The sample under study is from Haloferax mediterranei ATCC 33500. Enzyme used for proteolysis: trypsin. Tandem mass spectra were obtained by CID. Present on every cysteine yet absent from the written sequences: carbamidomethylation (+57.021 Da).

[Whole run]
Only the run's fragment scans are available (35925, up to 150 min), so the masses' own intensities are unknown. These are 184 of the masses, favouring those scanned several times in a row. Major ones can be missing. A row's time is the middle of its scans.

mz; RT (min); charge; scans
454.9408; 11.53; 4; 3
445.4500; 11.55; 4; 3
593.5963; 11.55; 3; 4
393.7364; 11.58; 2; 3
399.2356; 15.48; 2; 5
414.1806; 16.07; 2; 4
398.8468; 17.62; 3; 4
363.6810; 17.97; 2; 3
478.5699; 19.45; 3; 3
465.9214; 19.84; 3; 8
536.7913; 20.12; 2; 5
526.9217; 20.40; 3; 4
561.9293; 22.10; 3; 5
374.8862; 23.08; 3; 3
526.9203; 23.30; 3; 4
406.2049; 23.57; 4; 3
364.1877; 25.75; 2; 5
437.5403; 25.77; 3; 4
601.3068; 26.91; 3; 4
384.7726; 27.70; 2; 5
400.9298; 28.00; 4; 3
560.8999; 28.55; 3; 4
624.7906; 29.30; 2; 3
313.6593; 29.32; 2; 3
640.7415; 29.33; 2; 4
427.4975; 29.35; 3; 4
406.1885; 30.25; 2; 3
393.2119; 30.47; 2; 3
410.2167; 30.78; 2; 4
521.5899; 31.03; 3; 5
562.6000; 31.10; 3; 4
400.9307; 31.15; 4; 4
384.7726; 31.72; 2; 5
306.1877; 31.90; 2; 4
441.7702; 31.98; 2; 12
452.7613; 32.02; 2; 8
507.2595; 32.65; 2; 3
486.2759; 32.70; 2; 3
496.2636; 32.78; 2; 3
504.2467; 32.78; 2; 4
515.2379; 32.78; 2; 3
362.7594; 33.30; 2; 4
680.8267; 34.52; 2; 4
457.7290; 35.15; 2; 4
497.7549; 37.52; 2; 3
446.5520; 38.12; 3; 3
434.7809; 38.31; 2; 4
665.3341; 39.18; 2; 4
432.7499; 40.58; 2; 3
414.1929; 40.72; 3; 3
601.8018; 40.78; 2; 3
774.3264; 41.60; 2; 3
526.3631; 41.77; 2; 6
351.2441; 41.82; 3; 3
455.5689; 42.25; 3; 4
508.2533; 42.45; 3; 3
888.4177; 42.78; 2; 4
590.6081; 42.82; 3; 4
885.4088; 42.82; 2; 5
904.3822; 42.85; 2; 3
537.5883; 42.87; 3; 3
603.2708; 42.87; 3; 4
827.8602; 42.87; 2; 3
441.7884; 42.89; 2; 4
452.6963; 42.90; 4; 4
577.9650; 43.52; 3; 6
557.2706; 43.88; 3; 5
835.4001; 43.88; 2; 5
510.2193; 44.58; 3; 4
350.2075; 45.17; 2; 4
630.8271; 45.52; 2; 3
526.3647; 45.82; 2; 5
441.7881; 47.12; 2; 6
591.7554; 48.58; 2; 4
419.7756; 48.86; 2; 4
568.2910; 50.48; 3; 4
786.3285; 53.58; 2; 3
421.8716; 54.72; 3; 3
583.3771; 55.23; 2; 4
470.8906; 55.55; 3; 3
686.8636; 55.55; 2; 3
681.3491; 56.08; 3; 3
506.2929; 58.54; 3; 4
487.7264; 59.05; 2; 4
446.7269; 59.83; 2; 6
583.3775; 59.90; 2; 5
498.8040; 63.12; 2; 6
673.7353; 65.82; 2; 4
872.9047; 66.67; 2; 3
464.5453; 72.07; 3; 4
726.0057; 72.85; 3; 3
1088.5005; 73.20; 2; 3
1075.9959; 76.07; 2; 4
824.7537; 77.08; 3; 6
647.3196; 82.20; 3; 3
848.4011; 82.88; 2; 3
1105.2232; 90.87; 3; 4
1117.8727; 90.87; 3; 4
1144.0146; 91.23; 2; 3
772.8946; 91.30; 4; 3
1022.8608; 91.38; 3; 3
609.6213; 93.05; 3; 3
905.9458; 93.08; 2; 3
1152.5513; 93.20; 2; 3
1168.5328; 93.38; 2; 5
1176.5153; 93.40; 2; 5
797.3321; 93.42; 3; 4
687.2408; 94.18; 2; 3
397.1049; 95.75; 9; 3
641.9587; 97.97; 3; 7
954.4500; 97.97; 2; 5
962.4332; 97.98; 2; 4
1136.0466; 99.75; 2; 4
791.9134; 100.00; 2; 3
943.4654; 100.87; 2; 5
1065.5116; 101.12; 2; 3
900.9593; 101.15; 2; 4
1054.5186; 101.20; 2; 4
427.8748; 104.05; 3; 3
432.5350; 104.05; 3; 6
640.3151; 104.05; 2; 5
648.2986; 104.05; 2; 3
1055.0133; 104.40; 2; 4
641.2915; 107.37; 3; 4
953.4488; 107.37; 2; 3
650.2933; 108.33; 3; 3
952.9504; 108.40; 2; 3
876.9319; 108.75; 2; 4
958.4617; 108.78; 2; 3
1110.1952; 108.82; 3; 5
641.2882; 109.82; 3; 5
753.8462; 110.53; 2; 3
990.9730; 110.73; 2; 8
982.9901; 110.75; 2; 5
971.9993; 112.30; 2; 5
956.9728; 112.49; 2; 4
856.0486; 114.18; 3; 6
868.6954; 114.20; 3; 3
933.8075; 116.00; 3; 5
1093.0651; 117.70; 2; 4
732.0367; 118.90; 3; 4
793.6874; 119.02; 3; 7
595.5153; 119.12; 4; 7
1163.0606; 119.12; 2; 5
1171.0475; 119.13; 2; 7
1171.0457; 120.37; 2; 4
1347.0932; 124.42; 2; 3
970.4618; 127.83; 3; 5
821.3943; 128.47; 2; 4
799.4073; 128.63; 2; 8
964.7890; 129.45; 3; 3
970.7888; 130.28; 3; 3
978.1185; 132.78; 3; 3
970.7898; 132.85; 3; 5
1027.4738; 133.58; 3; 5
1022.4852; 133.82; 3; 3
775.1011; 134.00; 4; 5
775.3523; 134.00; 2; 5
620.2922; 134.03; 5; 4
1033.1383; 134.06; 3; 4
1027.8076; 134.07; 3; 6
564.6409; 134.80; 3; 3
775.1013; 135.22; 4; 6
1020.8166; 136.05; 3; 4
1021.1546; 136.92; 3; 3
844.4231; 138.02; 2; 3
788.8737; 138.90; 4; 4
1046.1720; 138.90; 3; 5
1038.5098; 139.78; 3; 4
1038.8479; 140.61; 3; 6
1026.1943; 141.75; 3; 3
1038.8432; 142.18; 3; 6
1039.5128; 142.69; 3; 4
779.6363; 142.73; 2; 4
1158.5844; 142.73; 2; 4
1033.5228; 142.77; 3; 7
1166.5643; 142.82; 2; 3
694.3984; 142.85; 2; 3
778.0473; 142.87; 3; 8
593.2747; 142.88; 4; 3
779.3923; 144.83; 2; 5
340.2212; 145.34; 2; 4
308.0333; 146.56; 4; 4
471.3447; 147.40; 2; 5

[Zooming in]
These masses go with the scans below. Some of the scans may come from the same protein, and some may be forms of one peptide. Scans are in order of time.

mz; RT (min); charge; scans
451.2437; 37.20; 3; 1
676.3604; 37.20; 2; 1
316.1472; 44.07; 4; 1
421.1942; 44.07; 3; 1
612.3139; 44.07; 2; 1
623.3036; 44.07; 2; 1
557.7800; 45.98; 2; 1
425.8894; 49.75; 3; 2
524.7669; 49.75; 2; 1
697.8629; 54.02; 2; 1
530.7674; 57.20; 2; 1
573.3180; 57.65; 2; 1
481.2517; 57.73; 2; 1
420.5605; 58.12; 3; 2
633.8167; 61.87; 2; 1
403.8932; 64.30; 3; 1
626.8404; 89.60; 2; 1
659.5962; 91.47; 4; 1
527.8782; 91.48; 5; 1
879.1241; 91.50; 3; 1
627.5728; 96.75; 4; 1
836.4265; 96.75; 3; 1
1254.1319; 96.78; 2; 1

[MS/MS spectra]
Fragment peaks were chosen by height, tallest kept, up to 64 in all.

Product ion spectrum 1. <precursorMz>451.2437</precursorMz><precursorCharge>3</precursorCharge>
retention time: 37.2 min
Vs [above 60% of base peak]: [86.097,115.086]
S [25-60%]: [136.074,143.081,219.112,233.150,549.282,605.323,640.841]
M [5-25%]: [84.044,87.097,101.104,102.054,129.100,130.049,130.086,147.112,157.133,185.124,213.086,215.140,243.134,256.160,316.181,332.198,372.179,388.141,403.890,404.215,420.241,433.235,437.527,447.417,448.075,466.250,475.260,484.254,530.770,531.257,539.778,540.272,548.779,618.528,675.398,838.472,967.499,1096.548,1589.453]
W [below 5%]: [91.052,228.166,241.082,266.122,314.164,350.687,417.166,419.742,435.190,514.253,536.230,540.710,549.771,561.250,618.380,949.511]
Proposed peptides:
#1 AAIEEYGTELKK: 0.99
Peak labels:
- y1+, 147.112
- y5+, 618.380
- y6+, 675.398
- y7+, 838.472
- y7++, 419.742
- y8+, 967.499
- y8++, 484.254
- y9+, 1096.548
- y9++, 548.779
- y10++, 605.323
- y11++, 640.841
- b2+, 143.081
- b5+, 514.253
- y1-H2O+, 129.100
- y1-NH3+, 130.086
- y8-H2O+, 949.511
- y8-H2O++, 475.260
- y9-H2O++, 539.778
- y9-NH3++, 540.272
- a2+, 115.086
- int IE-CO, 215.140
- int IE, 243.134
- int IEE, 372.179
- Imm-E-H2O, 84.044
- Imm-L/I, 86.097
- Imm-E, 102.054
- Imm-Y, 136.074

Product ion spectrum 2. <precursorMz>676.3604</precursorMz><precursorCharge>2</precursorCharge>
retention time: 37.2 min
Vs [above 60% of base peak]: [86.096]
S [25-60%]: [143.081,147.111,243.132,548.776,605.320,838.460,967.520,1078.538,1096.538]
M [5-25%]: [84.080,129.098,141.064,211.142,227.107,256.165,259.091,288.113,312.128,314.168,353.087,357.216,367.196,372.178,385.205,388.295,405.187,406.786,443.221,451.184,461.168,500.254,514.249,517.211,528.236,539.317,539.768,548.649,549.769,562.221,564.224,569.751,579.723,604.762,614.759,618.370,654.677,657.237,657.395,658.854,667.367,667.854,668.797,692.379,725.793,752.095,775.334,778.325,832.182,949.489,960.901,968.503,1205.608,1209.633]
Same neutral mass as scan 1, at another charge and at about the same time. The peaks in common include scan 1's b5+, y1+, y5+, y7+, y8+, y9+, y9++ and y10++.
Proposed peptides:
#1 AAIEEYGTELKK: 0.99
Peak labels:
- y1+, 147.111
- y3+, 388.295
- y5+, 618.370
- y7+, 838.460
- y8+, 967.520
- y9+, 1096.538
- y9++, 548.776
- y10+, 1209.633
- y10++, 605.320
- b2+, 143.081
- b3+, 256.165
- b4+, 385.205
- b5+, 514.249
- b11+, 1205.608
- y6-H2O+, 657.395
- y8-H2O+, 949.489
- y9-H2O+, 1078.538
- y9-H2O++, 539.768
- b4-H2O+, 367.196
- prec-NH3++, 667.854
- int IE, 243.132
- int EE, 259.091
- int AIE, 314.168
- int IEE, 372.178
- int EYGT, 451.184
- Imm-K-NH3, 84.080
- Imm-L/I, 86.096

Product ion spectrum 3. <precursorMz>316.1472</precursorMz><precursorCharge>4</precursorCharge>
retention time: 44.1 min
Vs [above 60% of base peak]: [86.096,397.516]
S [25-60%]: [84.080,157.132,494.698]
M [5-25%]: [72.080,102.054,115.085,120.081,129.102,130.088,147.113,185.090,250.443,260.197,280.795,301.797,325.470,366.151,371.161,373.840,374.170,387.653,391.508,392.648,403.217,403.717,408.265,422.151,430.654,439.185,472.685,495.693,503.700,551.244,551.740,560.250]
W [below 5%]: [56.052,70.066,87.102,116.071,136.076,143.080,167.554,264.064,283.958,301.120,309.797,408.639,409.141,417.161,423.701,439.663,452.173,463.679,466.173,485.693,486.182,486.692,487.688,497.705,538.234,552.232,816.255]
Against scan 2, this peptide measures about 90.15 Da lighter. The peaks in common include that scan's b2+ and y1+. Moved by the same mass, divided by the ion's charge: scan 2's y9++ to 503.700 (y8++ here), y10++ to 560.250 (y9++ here).
Proposed peptides:
#1 AAIEEYGTELK plus a calcium ion in place of two protons (+37.947 Da), site not determined: 0.90
Peak labels:
- y1+, 147.113
- y2+, 260.197
- y7++, 439.185
- y8++, 503.700
- y9++, 560.250
- b2+, 143.080
- y1-H2O+, 129.102
- y1-NH3+, 130.088
- y8-H2O++, 494.698
- y9-H2O++, 551.244
- y9-NH3++, 551.740
- a2+, 115.085
- Imm-K-NH3, 84.080
- Imm-L/I, 86.096
- Imm-E, 102.054
- Imm-Y, 136.076

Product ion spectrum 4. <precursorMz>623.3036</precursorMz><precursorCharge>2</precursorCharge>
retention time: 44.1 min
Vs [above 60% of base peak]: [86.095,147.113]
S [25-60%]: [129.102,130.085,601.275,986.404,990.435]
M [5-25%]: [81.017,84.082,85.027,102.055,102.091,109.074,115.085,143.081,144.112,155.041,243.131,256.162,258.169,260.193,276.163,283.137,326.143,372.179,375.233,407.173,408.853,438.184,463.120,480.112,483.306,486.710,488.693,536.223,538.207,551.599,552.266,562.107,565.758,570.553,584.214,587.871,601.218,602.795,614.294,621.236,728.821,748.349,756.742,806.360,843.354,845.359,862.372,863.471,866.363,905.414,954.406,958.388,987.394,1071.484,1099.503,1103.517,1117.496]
Against scan 3, the neutral mass is about 15.97 Da lighter. The peaks in common include scan 3's b2+, y1+ and y2+. Shifted by that mass, divided by the ion's charge: that scan's y9++ to 552.266.
Proposed peptides:
#1 AAIEEYGTELK, carrying a sodium ion in place of a proton (+21.982 Da) at an undetermined site: 0.90
Peak labels:
- y1+, 147.113
- y2+, 260.193
- y8+, 990.435
- y9+, 1103.517
- y9++, 552.266
- b2+, 143.081
- b3+, 256.162
- b5+, 536.223
- b9+, 986.404
- b10+, 1099.503
- y1-H2O+, 129.102
- y1-NH3+, 130.085
- y8-H2O++, 486.710
- a2+, 115.085
- prec-H2O++, 614.294
- Imm-K-NH3, 84.082
- Imm-L/I, 86.095
- Imm-E, 102.055

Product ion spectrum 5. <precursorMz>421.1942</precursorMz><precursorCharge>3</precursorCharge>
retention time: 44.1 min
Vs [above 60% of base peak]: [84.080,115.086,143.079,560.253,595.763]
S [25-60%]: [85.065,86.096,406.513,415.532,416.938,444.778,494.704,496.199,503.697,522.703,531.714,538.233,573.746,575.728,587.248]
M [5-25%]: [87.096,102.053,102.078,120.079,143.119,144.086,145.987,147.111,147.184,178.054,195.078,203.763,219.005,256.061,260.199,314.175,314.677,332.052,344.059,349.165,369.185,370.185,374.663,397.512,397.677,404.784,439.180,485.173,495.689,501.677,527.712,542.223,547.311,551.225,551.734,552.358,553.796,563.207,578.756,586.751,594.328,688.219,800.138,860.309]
The same neutral mass as scan 3, at another charge and at about the same time. A modification may sit on another residue here, which would move the fragments between the two sites. Shared peaks include that scan's b2+, y1+, y2+, y7++, y8++ and y9++.
Proposed peptides:
#1 AAIEEYGTELK, carrying a calcium ion in place of two protons (+37.947 Da) at an undetermined site: 0.90
Peak labels:
- y1+, 147.111
- y2+, 260.199
- y6++, 374.663
- y7++, 439.180
- y8++, 503.697
- y9++, 560.253
- y10++, 595.763
- y10+++, 397.512
- b2+, 143.079
- y8-H2O++, 494.704
- y9-NH3++, 551.734
- y10-H2O++, 586.751
- y10-NH3++, 587.248
- a2+, 115.086
- Imm-K-NH3, 84.080
- Imm-L/I, 86.096
- Imm-E, 102.053

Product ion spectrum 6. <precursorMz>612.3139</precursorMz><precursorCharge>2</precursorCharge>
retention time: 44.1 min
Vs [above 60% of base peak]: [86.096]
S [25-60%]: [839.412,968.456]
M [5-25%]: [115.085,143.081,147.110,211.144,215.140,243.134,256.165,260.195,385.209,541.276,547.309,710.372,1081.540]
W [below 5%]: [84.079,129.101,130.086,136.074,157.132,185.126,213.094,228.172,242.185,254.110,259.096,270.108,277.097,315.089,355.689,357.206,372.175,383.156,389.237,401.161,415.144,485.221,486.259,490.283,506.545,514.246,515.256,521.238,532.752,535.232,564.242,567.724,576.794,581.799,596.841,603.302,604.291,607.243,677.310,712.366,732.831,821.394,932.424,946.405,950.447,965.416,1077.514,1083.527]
Relative to scan 4, the neutral mass is about 21.98 Da lighter. The peaks in common include that scan's b2+, b3+, y1+ and y2+. Moved by the same mass, divided by the ion's charge: that scan's b5+ to 514.246, b10+ to 1077.514, y8+ to 968.456, y9+ to 1081.540, y9++ to 541.276.
Proposed peptides:
#1 AAIEEYGTELK: 0.99
Peak labels:
- y1+, 147.110
- y2+, 260.195
- y3+, 389.237
- y4+, 490.283
- y5+, 547.309
- y6+, 710.372
- y6++, 355.689
- y7+, 839.412
- y8+, 968.456
- y9+, 1081.540
- y9++, 541.276
- y10++, 576.794
- b2+, 143.081
- b3+, 256.165
- b4+, 385.209
- b5+, 514.246
- b6+, 677.310
- b10+, 1077.514
- y1-H2O+, 129.101
- y1-NH3+, 130.086
- y2-H2O+, 242.185
- y7-H2O+, 821.394
- y8-H2O+, 950.447
- y9-NH3++, 532.752
- b9-H2O+, 946.405
- a2+, 115.085
- a3+, 228.172
- a5+, 486.259
- prec-H2O++, 603.302
- int AI-CO, 157.132
- int AI, 185.126
- int IE-CO, 215.140
- int IE, 243.134
- int IEE, 372.175
- Imm-K-NH3, 84.079
- Imm-L/I, 86.096
- Imm-Y, 136.074

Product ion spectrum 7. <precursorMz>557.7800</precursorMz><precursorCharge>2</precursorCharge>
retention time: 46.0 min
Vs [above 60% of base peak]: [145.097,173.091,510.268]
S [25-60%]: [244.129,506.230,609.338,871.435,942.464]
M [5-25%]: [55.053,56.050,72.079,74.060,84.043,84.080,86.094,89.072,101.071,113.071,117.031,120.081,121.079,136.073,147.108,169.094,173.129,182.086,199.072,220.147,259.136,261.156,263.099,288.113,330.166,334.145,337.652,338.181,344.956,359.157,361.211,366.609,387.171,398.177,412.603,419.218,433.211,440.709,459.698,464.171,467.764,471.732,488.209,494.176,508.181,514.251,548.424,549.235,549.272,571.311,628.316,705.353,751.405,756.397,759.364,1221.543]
Proposed peptides:
#1 TAADFVATYR: 0.99
Peak labels:
- y2+, 338.181
- y4+, 510.268
- y5+, 609.338
- y6+, 756.397
- y7+, 871.435
- y8+, 942.464
- y8++, 471.732
- b2+, 173.091
- b3+, 244.129
- b4+, 359.157
- b5+, 506.230
- b5-H2O+, 488.209
- b8-H2O+, 759.364
- a1+, 74.060
- a2+, 145.097
- prec-NH3++, 549.272
- Imm-V, 72.079
- Imm-F, 120.081
- Imm-Y, 136.073

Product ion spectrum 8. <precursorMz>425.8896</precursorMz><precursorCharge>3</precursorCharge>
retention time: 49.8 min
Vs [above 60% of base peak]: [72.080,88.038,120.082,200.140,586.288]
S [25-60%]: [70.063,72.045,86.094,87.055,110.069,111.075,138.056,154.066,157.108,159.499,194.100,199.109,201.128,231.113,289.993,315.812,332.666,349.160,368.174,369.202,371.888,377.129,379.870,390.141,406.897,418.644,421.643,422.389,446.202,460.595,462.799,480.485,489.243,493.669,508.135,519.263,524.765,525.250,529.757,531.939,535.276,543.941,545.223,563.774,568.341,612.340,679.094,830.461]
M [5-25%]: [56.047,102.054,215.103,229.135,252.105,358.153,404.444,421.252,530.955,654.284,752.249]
Proposed peptides:
#1 NLAM(ox)FAAAVHSK: 0.90
Peak labels:
- y6+, 612.340
- y9++, 489.243
- y10++, 524.765
- b4+, 446.202
- a1+, 87.055
- a2+, 200.140
- Imm-V, 72.080
- Imm-L/I, 86.094
- Imm-H, 110.069
- Imm-F, 120.082

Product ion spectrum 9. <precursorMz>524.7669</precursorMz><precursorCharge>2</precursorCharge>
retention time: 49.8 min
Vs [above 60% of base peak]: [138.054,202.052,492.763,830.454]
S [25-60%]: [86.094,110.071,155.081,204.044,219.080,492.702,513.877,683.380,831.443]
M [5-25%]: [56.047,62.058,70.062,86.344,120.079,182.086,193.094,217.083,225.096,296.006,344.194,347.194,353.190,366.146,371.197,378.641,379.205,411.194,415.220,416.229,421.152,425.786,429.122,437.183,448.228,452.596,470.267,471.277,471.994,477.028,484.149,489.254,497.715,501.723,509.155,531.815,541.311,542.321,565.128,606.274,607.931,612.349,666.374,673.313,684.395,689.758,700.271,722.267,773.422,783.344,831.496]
Relative to scan 8, the neutral mass is about 227.13 Da lighter. Shared peaks include scan 8's y6+ and y9++. Shifted by that mass: scan 8's b4+ to 219.080 (b2+ here).
Proposed peptides:
#1 AM(ox)FAAAVHSK: 0.99
Peak labels:
- y3+, 371.197
- y4+, 470.267
- y5+, 541.311
- y6+, 612.349
- y7+, 683.380
- y8+, 830.454
- y9++, 489.254
- b2+, 219.080
- b3+, 366.146
- b4+, 437.183
- y3-H2O+, 353.190
- b2-CH4SO+, 155.081
- prec-CH4SO++, 492.763
- Imm-H, 110.071
- Imm-F, 120.079

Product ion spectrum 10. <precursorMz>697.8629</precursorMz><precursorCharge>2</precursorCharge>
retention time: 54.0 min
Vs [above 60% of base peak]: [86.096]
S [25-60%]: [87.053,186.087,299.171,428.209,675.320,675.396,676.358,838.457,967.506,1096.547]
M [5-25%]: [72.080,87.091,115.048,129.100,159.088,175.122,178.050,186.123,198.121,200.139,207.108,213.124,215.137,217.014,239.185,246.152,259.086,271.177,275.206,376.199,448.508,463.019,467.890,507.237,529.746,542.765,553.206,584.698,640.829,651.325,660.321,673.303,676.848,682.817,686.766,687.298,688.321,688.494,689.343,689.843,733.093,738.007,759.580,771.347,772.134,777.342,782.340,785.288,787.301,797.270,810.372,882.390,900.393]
Against scan 1, the neutral mass is about 43.00 Da heavier. Shared peaks include that scan's y6+, y7+, y8+, y9+ and y11++. Moved by the same mass: scan 1's b2+ to 186.087.
Proposed peptides:
#1 (carb)-AAIEEYGTELKK: 0.90
Peak labels:
- y2+, 275.206
- y6+, 675.396
- y7+, 838.457
- y8+, 967.506
- y9+, 1096.547
- y11++, 640.829
- b1+, 115.048
- b2+, 186.087
- b3+, 299.171
- b4+, 428.209
- b7+, 777.342
- y1-H2O+, 129.100
- a1+, 87.053
- a3+, 271.177
- prec-NH3++, 689.343
- Imm-L/I, 86.096

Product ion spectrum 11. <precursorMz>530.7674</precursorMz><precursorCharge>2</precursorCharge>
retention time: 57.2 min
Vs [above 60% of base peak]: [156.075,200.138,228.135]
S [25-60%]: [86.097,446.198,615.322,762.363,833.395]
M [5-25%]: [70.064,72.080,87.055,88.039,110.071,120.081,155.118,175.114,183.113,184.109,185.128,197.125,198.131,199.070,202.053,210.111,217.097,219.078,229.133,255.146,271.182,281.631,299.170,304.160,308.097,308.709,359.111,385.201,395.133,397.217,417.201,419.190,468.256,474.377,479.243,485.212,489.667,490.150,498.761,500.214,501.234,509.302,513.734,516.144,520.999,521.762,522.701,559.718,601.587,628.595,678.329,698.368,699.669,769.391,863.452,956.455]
Against scan 8, the neutral mass is about 215.13 Da lighter. The peaks in common include that scan's b4+. Moved by the same mass, divided by the ion's charge: scan 8's y6+ to 397.217 (y4+ here), y10++ to 417.201 (y8++ here).
Proposed peptides:
#1 NLAM(ox)FAAAVH: 0.99
Peak labels:
- y1+, 156.075
- y2+, 255.146
- y4+, 397.217
- y5+, 468.256
- y6+, 615.322
- y7+, 762.363
- y8+, 833.395
- y8++, 417.201
- b2+, 228.135
- b3+, 299.170
- b4+, 446.198
- y8-CH4SO++, 385.201
- a1+, 87.055
- a2+, 200.138
- a3+, 271.182
- prec-CH4SO++, 498.761
- prec-H2O++, 521.762
- int LA, 185.128
- int AM(ox), 219.078
- Imm-V, 72.080
- Imm-L/I, 86.097
- Imm-H, 110.071
- Imm-F, 120.081

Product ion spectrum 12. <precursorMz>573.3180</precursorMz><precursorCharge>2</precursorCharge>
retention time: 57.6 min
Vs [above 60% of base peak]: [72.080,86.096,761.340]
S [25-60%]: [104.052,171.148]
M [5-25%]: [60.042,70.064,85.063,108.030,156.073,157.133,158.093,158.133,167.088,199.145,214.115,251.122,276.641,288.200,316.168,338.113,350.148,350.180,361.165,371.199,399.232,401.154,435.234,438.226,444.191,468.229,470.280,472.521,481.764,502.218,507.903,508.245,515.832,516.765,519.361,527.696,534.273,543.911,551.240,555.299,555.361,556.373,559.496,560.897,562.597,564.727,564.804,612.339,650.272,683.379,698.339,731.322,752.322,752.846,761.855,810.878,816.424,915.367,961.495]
Compared with scan 9, the neutral mass is about 97.10 Da heavier. Shared peaks include scan 9's y3+, y6+ and y7+. Moved by the same mass: scan 9's b4+ to 534.273 (b5+ here).
Proposed peptides:
#1 LAMFAAAVHSK: 0.90
Peak labels:
- y3+, 371.199
- y4+, 470.280
- y6+, 612.339
- y7+, 683.379
- y9+, 961.495
- y10++, 516.765
- b3+, 316.168
- b5+, 534.273
- y10-NH3++, 508.245
- a2+, 157.133
- prec-NH3++, 564.804
- int AAA, 214.115
- Imm-V, 72.080
- Imm-L/I, 86.096
- Imm-M, 104.052

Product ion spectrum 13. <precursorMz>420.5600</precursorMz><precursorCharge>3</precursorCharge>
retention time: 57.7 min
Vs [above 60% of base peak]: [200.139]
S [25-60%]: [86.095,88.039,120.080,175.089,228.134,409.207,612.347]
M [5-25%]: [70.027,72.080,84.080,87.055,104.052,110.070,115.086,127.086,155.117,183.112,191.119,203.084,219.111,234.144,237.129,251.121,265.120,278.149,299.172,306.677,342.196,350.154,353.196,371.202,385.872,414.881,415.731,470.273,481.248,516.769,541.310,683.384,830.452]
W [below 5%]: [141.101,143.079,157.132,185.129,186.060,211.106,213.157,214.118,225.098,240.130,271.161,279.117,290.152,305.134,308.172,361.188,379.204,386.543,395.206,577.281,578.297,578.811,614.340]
Compared with scan 8, this peptide measures about 15.99 Da lighter. Shared peaks include scan 8's y6+. Moved by the same mass, divided by the ion's charge: that scan's y9++ to 481.248, y10++ to 516.769.
Proposed peptides:
#1 NLAMFAAAVHSK: 0.99
Peak labels:
- y2+, 234.144
- y3+, 371.202
- y4+, 470.273
- y5+, 541.310
- y5++, 271.161
- y6+, 612.347
- y6++, 306.677
- y7+, 683.384
- y7++, 342.196
- y8+, 830.452
- y8++, 415.731
- y9++, 481.248
- y10++, 516.769
- b2+, 228.134
- b3+, 299.172
- b5+, 577.281
- y3-H2O+, 353.196
- b2-NH3+, 211.106
- a1+, 87.055
- a2+, 200.139
- prec-NH3+++, 414.881
- int LA-CO, 157.132
- int AM-CO, 175.089
- int LA, 185.129
- int FA-CO, 191.119
- int AM, 203.084
- int AAA, 214.118
- int FA, 219.111
- int HS, 225.098
- int MF-CO, 251.121
- int MF, 279.117
- int FAA, 290.152
- int AVH, 308.172
- int AMF, 350.154
- int FAAA, 361.188
- int AVHS, 395.206
- Imm-V, 72.080
- Imm-K-NH3, 84.080
- Imm-L/I, 86.095
- Imm-M, 104.052
- Imm-H, 110.070
- Imm-F, 120.080

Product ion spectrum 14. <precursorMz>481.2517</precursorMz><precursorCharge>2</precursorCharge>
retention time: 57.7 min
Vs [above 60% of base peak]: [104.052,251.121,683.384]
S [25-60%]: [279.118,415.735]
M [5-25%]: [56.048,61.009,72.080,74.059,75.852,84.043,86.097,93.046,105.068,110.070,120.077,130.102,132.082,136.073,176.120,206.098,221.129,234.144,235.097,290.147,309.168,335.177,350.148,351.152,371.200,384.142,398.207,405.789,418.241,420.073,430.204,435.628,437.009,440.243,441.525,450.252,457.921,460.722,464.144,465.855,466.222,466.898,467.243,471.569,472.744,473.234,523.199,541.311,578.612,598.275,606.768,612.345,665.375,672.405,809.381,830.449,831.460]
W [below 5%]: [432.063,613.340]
Against scan 12, the neutral mass is about 184.13 Da lighter. Shared peaks include scan 12's y3+, y6+ and y7+. Moved by the same mass: scan 12's b5+ to 350.148 (b3+ here).
Proposed peptides:
#1 MFAAAVHSK: 0.99
Peak labels:
- y2+, 234.144
- y3+, 371.200
- y5+, 541.311
- y6+, 612.345
- y7+, 683.384
- y8+, 830.449
- y8++, 415.735
- b2+, 279.118
- b3+, 350.148
- y7-H2O+, 665.375
- a2+, 251.121
- prec-NH3++, 472.744
- int FAA, 290.147
- Imm-V, 72.080
- Imm-M, 104.052
- Imm-H, 110.070

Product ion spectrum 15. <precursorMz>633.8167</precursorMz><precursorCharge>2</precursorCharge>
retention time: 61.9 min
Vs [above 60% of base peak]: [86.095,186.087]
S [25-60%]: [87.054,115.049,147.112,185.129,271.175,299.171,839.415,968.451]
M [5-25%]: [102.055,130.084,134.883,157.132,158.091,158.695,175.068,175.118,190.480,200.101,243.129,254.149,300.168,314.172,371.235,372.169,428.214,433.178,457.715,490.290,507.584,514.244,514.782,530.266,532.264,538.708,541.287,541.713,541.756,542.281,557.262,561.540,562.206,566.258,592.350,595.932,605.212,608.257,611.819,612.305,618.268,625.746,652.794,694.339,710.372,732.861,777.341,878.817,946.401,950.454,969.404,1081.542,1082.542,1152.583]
Compared with scan 6, this peptide measures about 43.01 Da heavier. Recurring here: that scan's y1+, y4+, y6+, y7+, y8+ and y9+. Moved by the same mass: scan 6's b2+ to 186.087, b3+ to 299.171, b4+ to 428.214, b5+ to 557.262.
Proposed peptides:
#1 (carb)-AAIEEYGTELK: 0.90
Peak labels:
- y1+, 147.112
- y4+, 490.290
- y6+, 710.372
- y7+, 839.415
- y8+, 968.451
- y9+, 1081.542
- y10+, 1152.583
- b1+, 115.049
- b2+, 186.087
- b3+, 299.171
- b4+, 428.214
- b5+, 557.262
- b7+, 777.341
- y1-NH3+, 130.084
- y3-H2O+, 371.235
- y8-H2O+, 950.454
- y9-H2O++, 532.264
- a1+, 87.054
- a2+, 158.091
- a3+, 271.175
- int AI-CO, 157.132
- int AI, 185.129
- int AIE, 314.172
- Imm-L/I, 86.095
- Imm-E, 102.055
- y9+ isotope, 1082.542

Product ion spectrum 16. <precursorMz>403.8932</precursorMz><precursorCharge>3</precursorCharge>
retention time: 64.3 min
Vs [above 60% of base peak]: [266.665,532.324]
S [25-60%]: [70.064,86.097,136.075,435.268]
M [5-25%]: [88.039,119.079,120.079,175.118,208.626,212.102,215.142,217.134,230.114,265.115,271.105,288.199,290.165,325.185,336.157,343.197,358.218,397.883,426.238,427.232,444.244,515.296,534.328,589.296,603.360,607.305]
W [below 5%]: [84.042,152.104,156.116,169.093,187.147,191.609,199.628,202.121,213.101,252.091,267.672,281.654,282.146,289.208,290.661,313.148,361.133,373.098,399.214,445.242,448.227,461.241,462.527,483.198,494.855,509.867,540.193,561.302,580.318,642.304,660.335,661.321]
Proposed peptides:
#1 LTQTYAPFLR: 0.99
Peak labels:
- y1+, 175.118
- y2+, 288.199
- y3+, 435.268
- y4+, 532.324
- y4++, 266.665
- y5+, 603.360
- b2+, 215.142
- b3+, 343.197
- b4+, 444.244
- b5+, 607.305
- y4-NH3+, 515.296
- b3-H2O+, 325.185
- b4-H2O+, 426.238
- b5-H2O+, 589.296
- b6-H2O+, 660.335
- b6-NH3+, 661.321
- a2+, 187.147
- prec-H2O+++, 397.883
- int TQ-H2O, 212.102
- int TQ, 230.114
- int TYA, 336.157
- Imm-P, 70.064
- Imm-L/I, 86.097
- Imm-F, 120.079
- Imm-Y, 136.075

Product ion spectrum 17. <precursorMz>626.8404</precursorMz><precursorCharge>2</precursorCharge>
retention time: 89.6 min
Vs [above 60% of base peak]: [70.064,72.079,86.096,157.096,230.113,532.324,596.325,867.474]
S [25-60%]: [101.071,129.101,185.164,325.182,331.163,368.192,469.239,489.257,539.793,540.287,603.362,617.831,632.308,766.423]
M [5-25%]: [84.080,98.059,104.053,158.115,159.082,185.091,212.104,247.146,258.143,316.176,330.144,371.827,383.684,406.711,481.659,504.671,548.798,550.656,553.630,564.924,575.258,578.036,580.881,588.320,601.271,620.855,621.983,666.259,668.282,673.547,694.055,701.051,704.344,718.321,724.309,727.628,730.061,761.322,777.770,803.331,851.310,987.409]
Compared with scan 16, this peptide measures about 43.01 Da heavier. The peaks in common include that scan's y4+ and y5+. Shifted by that mass: that scan's b2+ to 258.143.
Proposed peptides:
#1 (carb)-LTQTYAPFLR: 0.90
Peak labels:
- y4+, 532.324
- y5+, 603.362
- y6+, 766.423
- y7+, 867.474
- y9++, 548.798
- b1+, 157.096
- b2+, 258.143
- y8-H2O++, 489.257
- y9-H2O++, 539.793
- y9-NH3++, 540.287
- b3-H2O+, 368.192
- b4-H2O+, 469.239
- b5-H2O+, 632.308
- a1+, 129.101
- prec-H2O++, 617.831
- int TQ-H2O, 212.104
- int TQ, 230.113
- int TQT, 331.163
- Imm-P, 70.064
- Imm-L/I, 86.096
- Imm-Q, 101.071

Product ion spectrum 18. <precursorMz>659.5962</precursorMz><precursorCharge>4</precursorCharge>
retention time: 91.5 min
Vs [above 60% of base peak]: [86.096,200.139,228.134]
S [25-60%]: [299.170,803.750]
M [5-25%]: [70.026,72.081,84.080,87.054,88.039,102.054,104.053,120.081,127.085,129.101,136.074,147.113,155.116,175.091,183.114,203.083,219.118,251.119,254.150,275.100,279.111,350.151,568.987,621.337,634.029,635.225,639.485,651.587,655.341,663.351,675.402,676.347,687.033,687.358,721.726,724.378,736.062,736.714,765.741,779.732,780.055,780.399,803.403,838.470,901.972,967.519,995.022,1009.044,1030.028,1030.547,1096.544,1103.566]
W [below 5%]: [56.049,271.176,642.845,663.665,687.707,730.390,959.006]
Compared with scan 10, the neutral mass is about 1240.64 Da heavier. Recurring here: scan 10's y6+, y7+, y8+ and y9+.
Proposed peptides:
#1 NLAMFAAAVHSK(carb)AAIEEYGTELKK: 0.55
Peak labels:
- y1+, 147.113
- y6+, 675.402
- y7+, 838.470
- y8+, 967.519
- y9+, 1096.544
- y12++, 676.347
- y17++, 959.006
- y18+++, 663.351
- y19++, 1030.028
- y19+++, 687.033
- y20++, 1103.566
- y20+++, 736.062
- y21+++, 779.732
- y22+++, 803.403
- b2+, 228.134
- b3+, 299.170
- y1-H2O+, 129.101
- a1+, 87.054
- a2+, 200.139
- a3+, 271.176
- prec-NH3++++, 655.341
- int AM-CO, 175.091
- int AM, 203.083
- int AMF, 350.151
- Imm-V, 72.081
- Imm-K-NH3, 84.080
- Imm-L/I, 86.096
- Imm-E, 102.054
- Imm-M, 104.053
- Imm-F, 120.081
- Imm-Y, 136.074

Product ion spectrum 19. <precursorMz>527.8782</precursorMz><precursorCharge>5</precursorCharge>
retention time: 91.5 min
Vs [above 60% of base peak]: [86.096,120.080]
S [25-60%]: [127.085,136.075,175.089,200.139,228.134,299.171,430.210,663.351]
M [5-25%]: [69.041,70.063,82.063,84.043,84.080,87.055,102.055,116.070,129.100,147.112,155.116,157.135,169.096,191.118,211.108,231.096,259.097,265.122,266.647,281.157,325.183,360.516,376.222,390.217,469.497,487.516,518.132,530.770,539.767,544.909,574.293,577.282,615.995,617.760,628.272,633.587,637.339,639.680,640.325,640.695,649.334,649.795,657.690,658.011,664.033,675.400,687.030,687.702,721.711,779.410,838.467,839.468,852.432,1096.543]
Proposed peptides:
#1 NLAMFAAAVHSK(carb)AAIEEYGTELKK: 0.30
Peak labels:
- y1+, 147.112
- y6+, 675.400
- y7+, 838.467
- y9+, 1096.543
- y16+++, 615.995
- y17+++, 639.680
- y18+++, 663.351
- y19+++, 687.030
- b2+, 228.134
- b3+, 299.171
- b4+, 430.210
- b5+, 577.282
- y9-H2O++, 539.767
- b2-NH3+, 211.108
- b3-H2O+, 281.157
- a1+, 87.055
- a2+, 200.139
- int TE, 231.096
- Imm-K-NH3, 84.080
- Imm-L/I, 86.096
- Imm-E, 102.055
- Imm-F, 120.080
- Imm-Y, 136.075

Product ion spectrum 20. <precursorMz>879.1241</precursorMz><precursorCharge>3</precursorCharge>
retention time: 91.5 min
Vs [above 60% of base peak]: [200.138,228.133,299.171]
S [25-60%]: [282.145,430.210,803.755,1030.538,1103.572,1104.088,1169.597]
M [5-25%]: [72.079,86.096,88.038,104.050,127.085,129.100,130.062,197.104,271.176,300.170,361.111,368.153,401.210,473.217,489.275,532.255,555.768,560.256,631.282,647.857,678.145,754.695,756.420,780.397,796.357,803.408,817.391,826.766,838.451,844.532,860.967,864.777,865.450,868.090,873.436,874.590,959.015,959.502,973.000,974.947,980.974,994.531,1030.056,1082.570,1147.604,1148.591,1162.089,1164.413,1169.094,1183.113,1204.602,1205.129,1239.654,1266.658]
Proposed peptides: unassigned

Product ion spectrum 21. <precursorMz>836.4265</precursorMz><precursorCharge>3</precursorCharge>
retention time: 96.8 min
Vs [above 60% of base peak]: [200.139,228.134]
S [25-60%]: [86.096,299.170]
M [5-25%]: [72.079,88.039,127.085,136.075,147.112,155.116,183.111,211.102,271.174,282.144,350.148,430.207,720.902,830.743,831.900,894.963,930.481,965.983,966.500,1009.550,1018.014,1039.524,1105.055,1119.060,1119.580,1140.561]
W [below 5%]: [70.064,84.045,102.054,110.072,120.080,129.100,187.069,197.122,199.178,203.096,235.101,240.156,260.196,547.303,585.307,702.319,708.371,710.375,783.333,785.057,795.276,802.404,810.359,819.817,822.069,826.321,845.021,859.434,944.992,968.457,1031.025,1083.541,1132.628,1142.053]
Compared with scan 15, this peptide measures about 1240.64 Da heavier. Shared peaks include that scan's y1+, y6+ and y8+.
Proposed peptides:
#1 NLAMFAAAVHSK(carb)AAIEEYGTELK: 0.70
Peak labels:
- y1+, 147.112
- y2+, 260.196
- y5+, 547.303
- y6+, 710.375
- y8+, 968.457
- y15++, 859.434
- y16++, 894.963
- y17++, 930.481
- y18++, 965.983
- y19++, 1039.524
- y20++, 1105.055
- y21++, 1140.561
- b2+, 228.134
- b3+, 299.170
- b4+, 430.207
- y1-H2O+, 129.100
- y19-NH3++, 1031.025
- b3-NH3+, 282.144
- b7-NH3+, 702.319
- a2+, 200.139
- a3+, 271.174
- prec-NH3+++, 830.743
- Imm-V, 72.079
- Imm-E-H2O, 84.045
- Imm-L/I, 86.096
- Imm-E, 102.054
- Imm-H, 110.072
- Imm-F, 120.080
- Imm-Y, 136.075

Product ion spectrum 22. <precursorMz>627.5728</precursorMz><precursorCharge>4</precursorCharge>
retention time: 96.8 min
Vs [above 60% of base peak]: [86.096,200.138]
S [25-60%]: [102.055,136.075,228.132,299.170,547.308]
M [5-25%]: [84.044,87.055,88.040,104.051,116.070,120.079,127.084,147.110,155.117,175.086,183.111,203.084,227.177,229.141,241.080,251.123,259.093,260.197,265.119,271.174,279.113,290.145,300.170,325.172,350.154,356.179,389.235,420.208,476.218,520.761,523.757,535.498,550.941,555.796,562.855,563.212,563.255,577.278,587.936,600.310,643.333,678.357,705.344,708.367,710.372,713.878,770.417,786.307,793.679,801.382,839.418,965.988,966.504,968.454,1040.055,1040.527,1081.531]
Compared with scan 15, the neutral mass is about 1240.64 Da heavier. Shared peaks include that scan's y1+, y6+, y7+, y8+ and y9+.
Proposed peptides:
#1 NLAMFAAAVHSK(carb)AAIEEYGTELK: 0.80
Peak labels:
- y1+, 147.110
- y2+, 260.197
- y3+, 389.235
- y5+, 547.308
- y6+, 710.372
- y7+, 839.418
- y7++, 420.208
- y8+, 968.454
- y9+, 1081.531
- y18++, 965.988
- b2+, 228.132
- b3+, 299.170
- b5+, 577.278
- b13++, 678.357
- b14++, 713.878
- b15++, 770.417
- y8-NH3++, 476.218
- y14-NH3++, 801.382
- b14-NH3++, 705.344
- a1+, 87.055
- a2+, 200.138
- a3+, 271.174
- int AM, 203.084
- int EE-H2O, 241.080
- int EE, 259.093
- int MF, 279.113
- int AMF, 350.154
- Imm-E-H2O, 84.044
- Imm-L/I, 86.096
- Imm-E, 102.055
- Imm-M, 104.051
- Imm-F, 120.079
- Imm-Y, 136.075

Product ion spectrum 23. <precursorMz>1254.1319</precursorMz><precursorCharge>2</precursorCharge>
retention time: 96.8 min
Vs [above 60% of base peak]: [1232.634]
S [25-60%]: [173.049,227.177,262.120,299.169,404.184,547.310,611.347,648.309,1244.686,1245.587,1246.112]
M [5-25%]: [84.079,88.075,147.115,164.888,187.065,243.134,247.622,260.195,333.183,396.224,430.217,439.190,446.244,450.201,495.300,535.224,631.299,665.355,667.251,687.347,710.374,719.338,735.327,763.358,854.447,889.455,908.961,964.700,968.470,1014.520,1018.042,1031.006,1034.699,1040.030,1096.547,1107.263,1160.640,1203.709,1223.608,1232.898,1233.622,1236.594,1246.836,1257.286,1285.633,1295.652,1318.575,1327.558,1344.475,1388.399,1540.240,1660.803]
Proposed peptides:
#1 NLAMFAAAVHSK(carb)AAIEEYGTELK: 0.40
Peak labels:
- y1+, 147.115
- y2+, 260.195
- y5+, 547.310
- y6+, 710.374
- y8+, 968.470
- y11+, 1223.608
- b3+, 299.169
- b4+, 430.217
- b6+, 648.309
- b9+, 889.455
- y19-NH3++, 1031.006
- y20-NH3++, 1096.547
- b6-NH3+, 631.299
- Imm-K-NH3, 84.079

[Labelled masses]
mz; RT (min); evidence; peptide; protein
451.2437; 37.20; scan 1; AAIEEYGTELKK; oppA
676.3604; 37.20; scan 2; AAIEEYGTELKK; oppA
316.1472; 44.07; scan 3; AAIEEYGTELK, carrying a calcium ion in place of two protons (+37.947 Da) at an undetermined site; oppA
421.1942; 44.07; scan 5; AAIEEYGTELK with a calcium ion in place of two protons (+37.947 Da); the site is not settled; oppA
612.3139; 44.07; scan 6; AAIEEYGTELK; oppA
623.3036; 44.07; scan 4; AAIEEYGTELK + a sodium ion in place of a proton (+21.982 Da) (site open); oppA
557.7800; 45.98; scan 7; TAADFVATYR; oppA
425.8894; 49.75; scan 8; NLAM(ox)FAAAVHSK; oppA
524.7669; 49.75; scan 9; AM(ox)FAAAVHSK; oppA
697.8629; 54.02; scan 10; (carb)-AAIEEYGTELKK; oppA
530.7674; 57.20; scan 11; NLAM(ox)FAAAVH; oppA
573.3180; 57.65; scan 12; LAMFAAAVHSK; oppA
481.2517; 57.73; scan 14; MFAAAVHSK; oppA
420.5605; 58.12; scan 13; NLAMFAAAVHSK; oppA
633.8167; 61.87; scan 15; (carb)-AAIEEYGTELK; oppA
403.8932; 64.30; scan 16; LTQTYAPFLR; oppA
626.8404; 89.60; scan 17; (carb)-LTQTYAPFLR; oppA
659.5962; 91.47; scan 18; NLAMFAAAVHSK(carb)AAIEEYGTELKK (uncertain); oppA, if the peptide is right
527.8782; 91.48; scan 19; NLAMFAAAVHSK(carb)AAIEEYGTELKK (only a guess); oppA, if the peptide is right
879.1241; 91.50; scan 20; no label; -
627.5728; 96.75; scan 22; NLAMFAAAVHSK(carb)AAIEEYGTELK (uncertain); oppA, if the peptide is right
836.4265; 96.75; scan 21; NLAMFAAAVHSK(carb)AAIEEYGTELK (uncertain); oppA, if the peptide is right
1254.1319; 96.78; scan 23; NLAMFAAAVHSK(carb)AAIEEYGTELK (only a guess); oppA, if the peptide is right

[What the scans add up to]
- Scans 1, 2, 3, 4, 5, 6, 7, 8, 9, 10, 11, 12, 13, 14, 15, 16 and 17: 9 peptides of ABC transporter substrate-binding protein (oppA, I3R270). These scans cover residues 138-147 and 190-223 of its 572 residues. Scans 18, 19, 21, 22 and 23 may belong here too.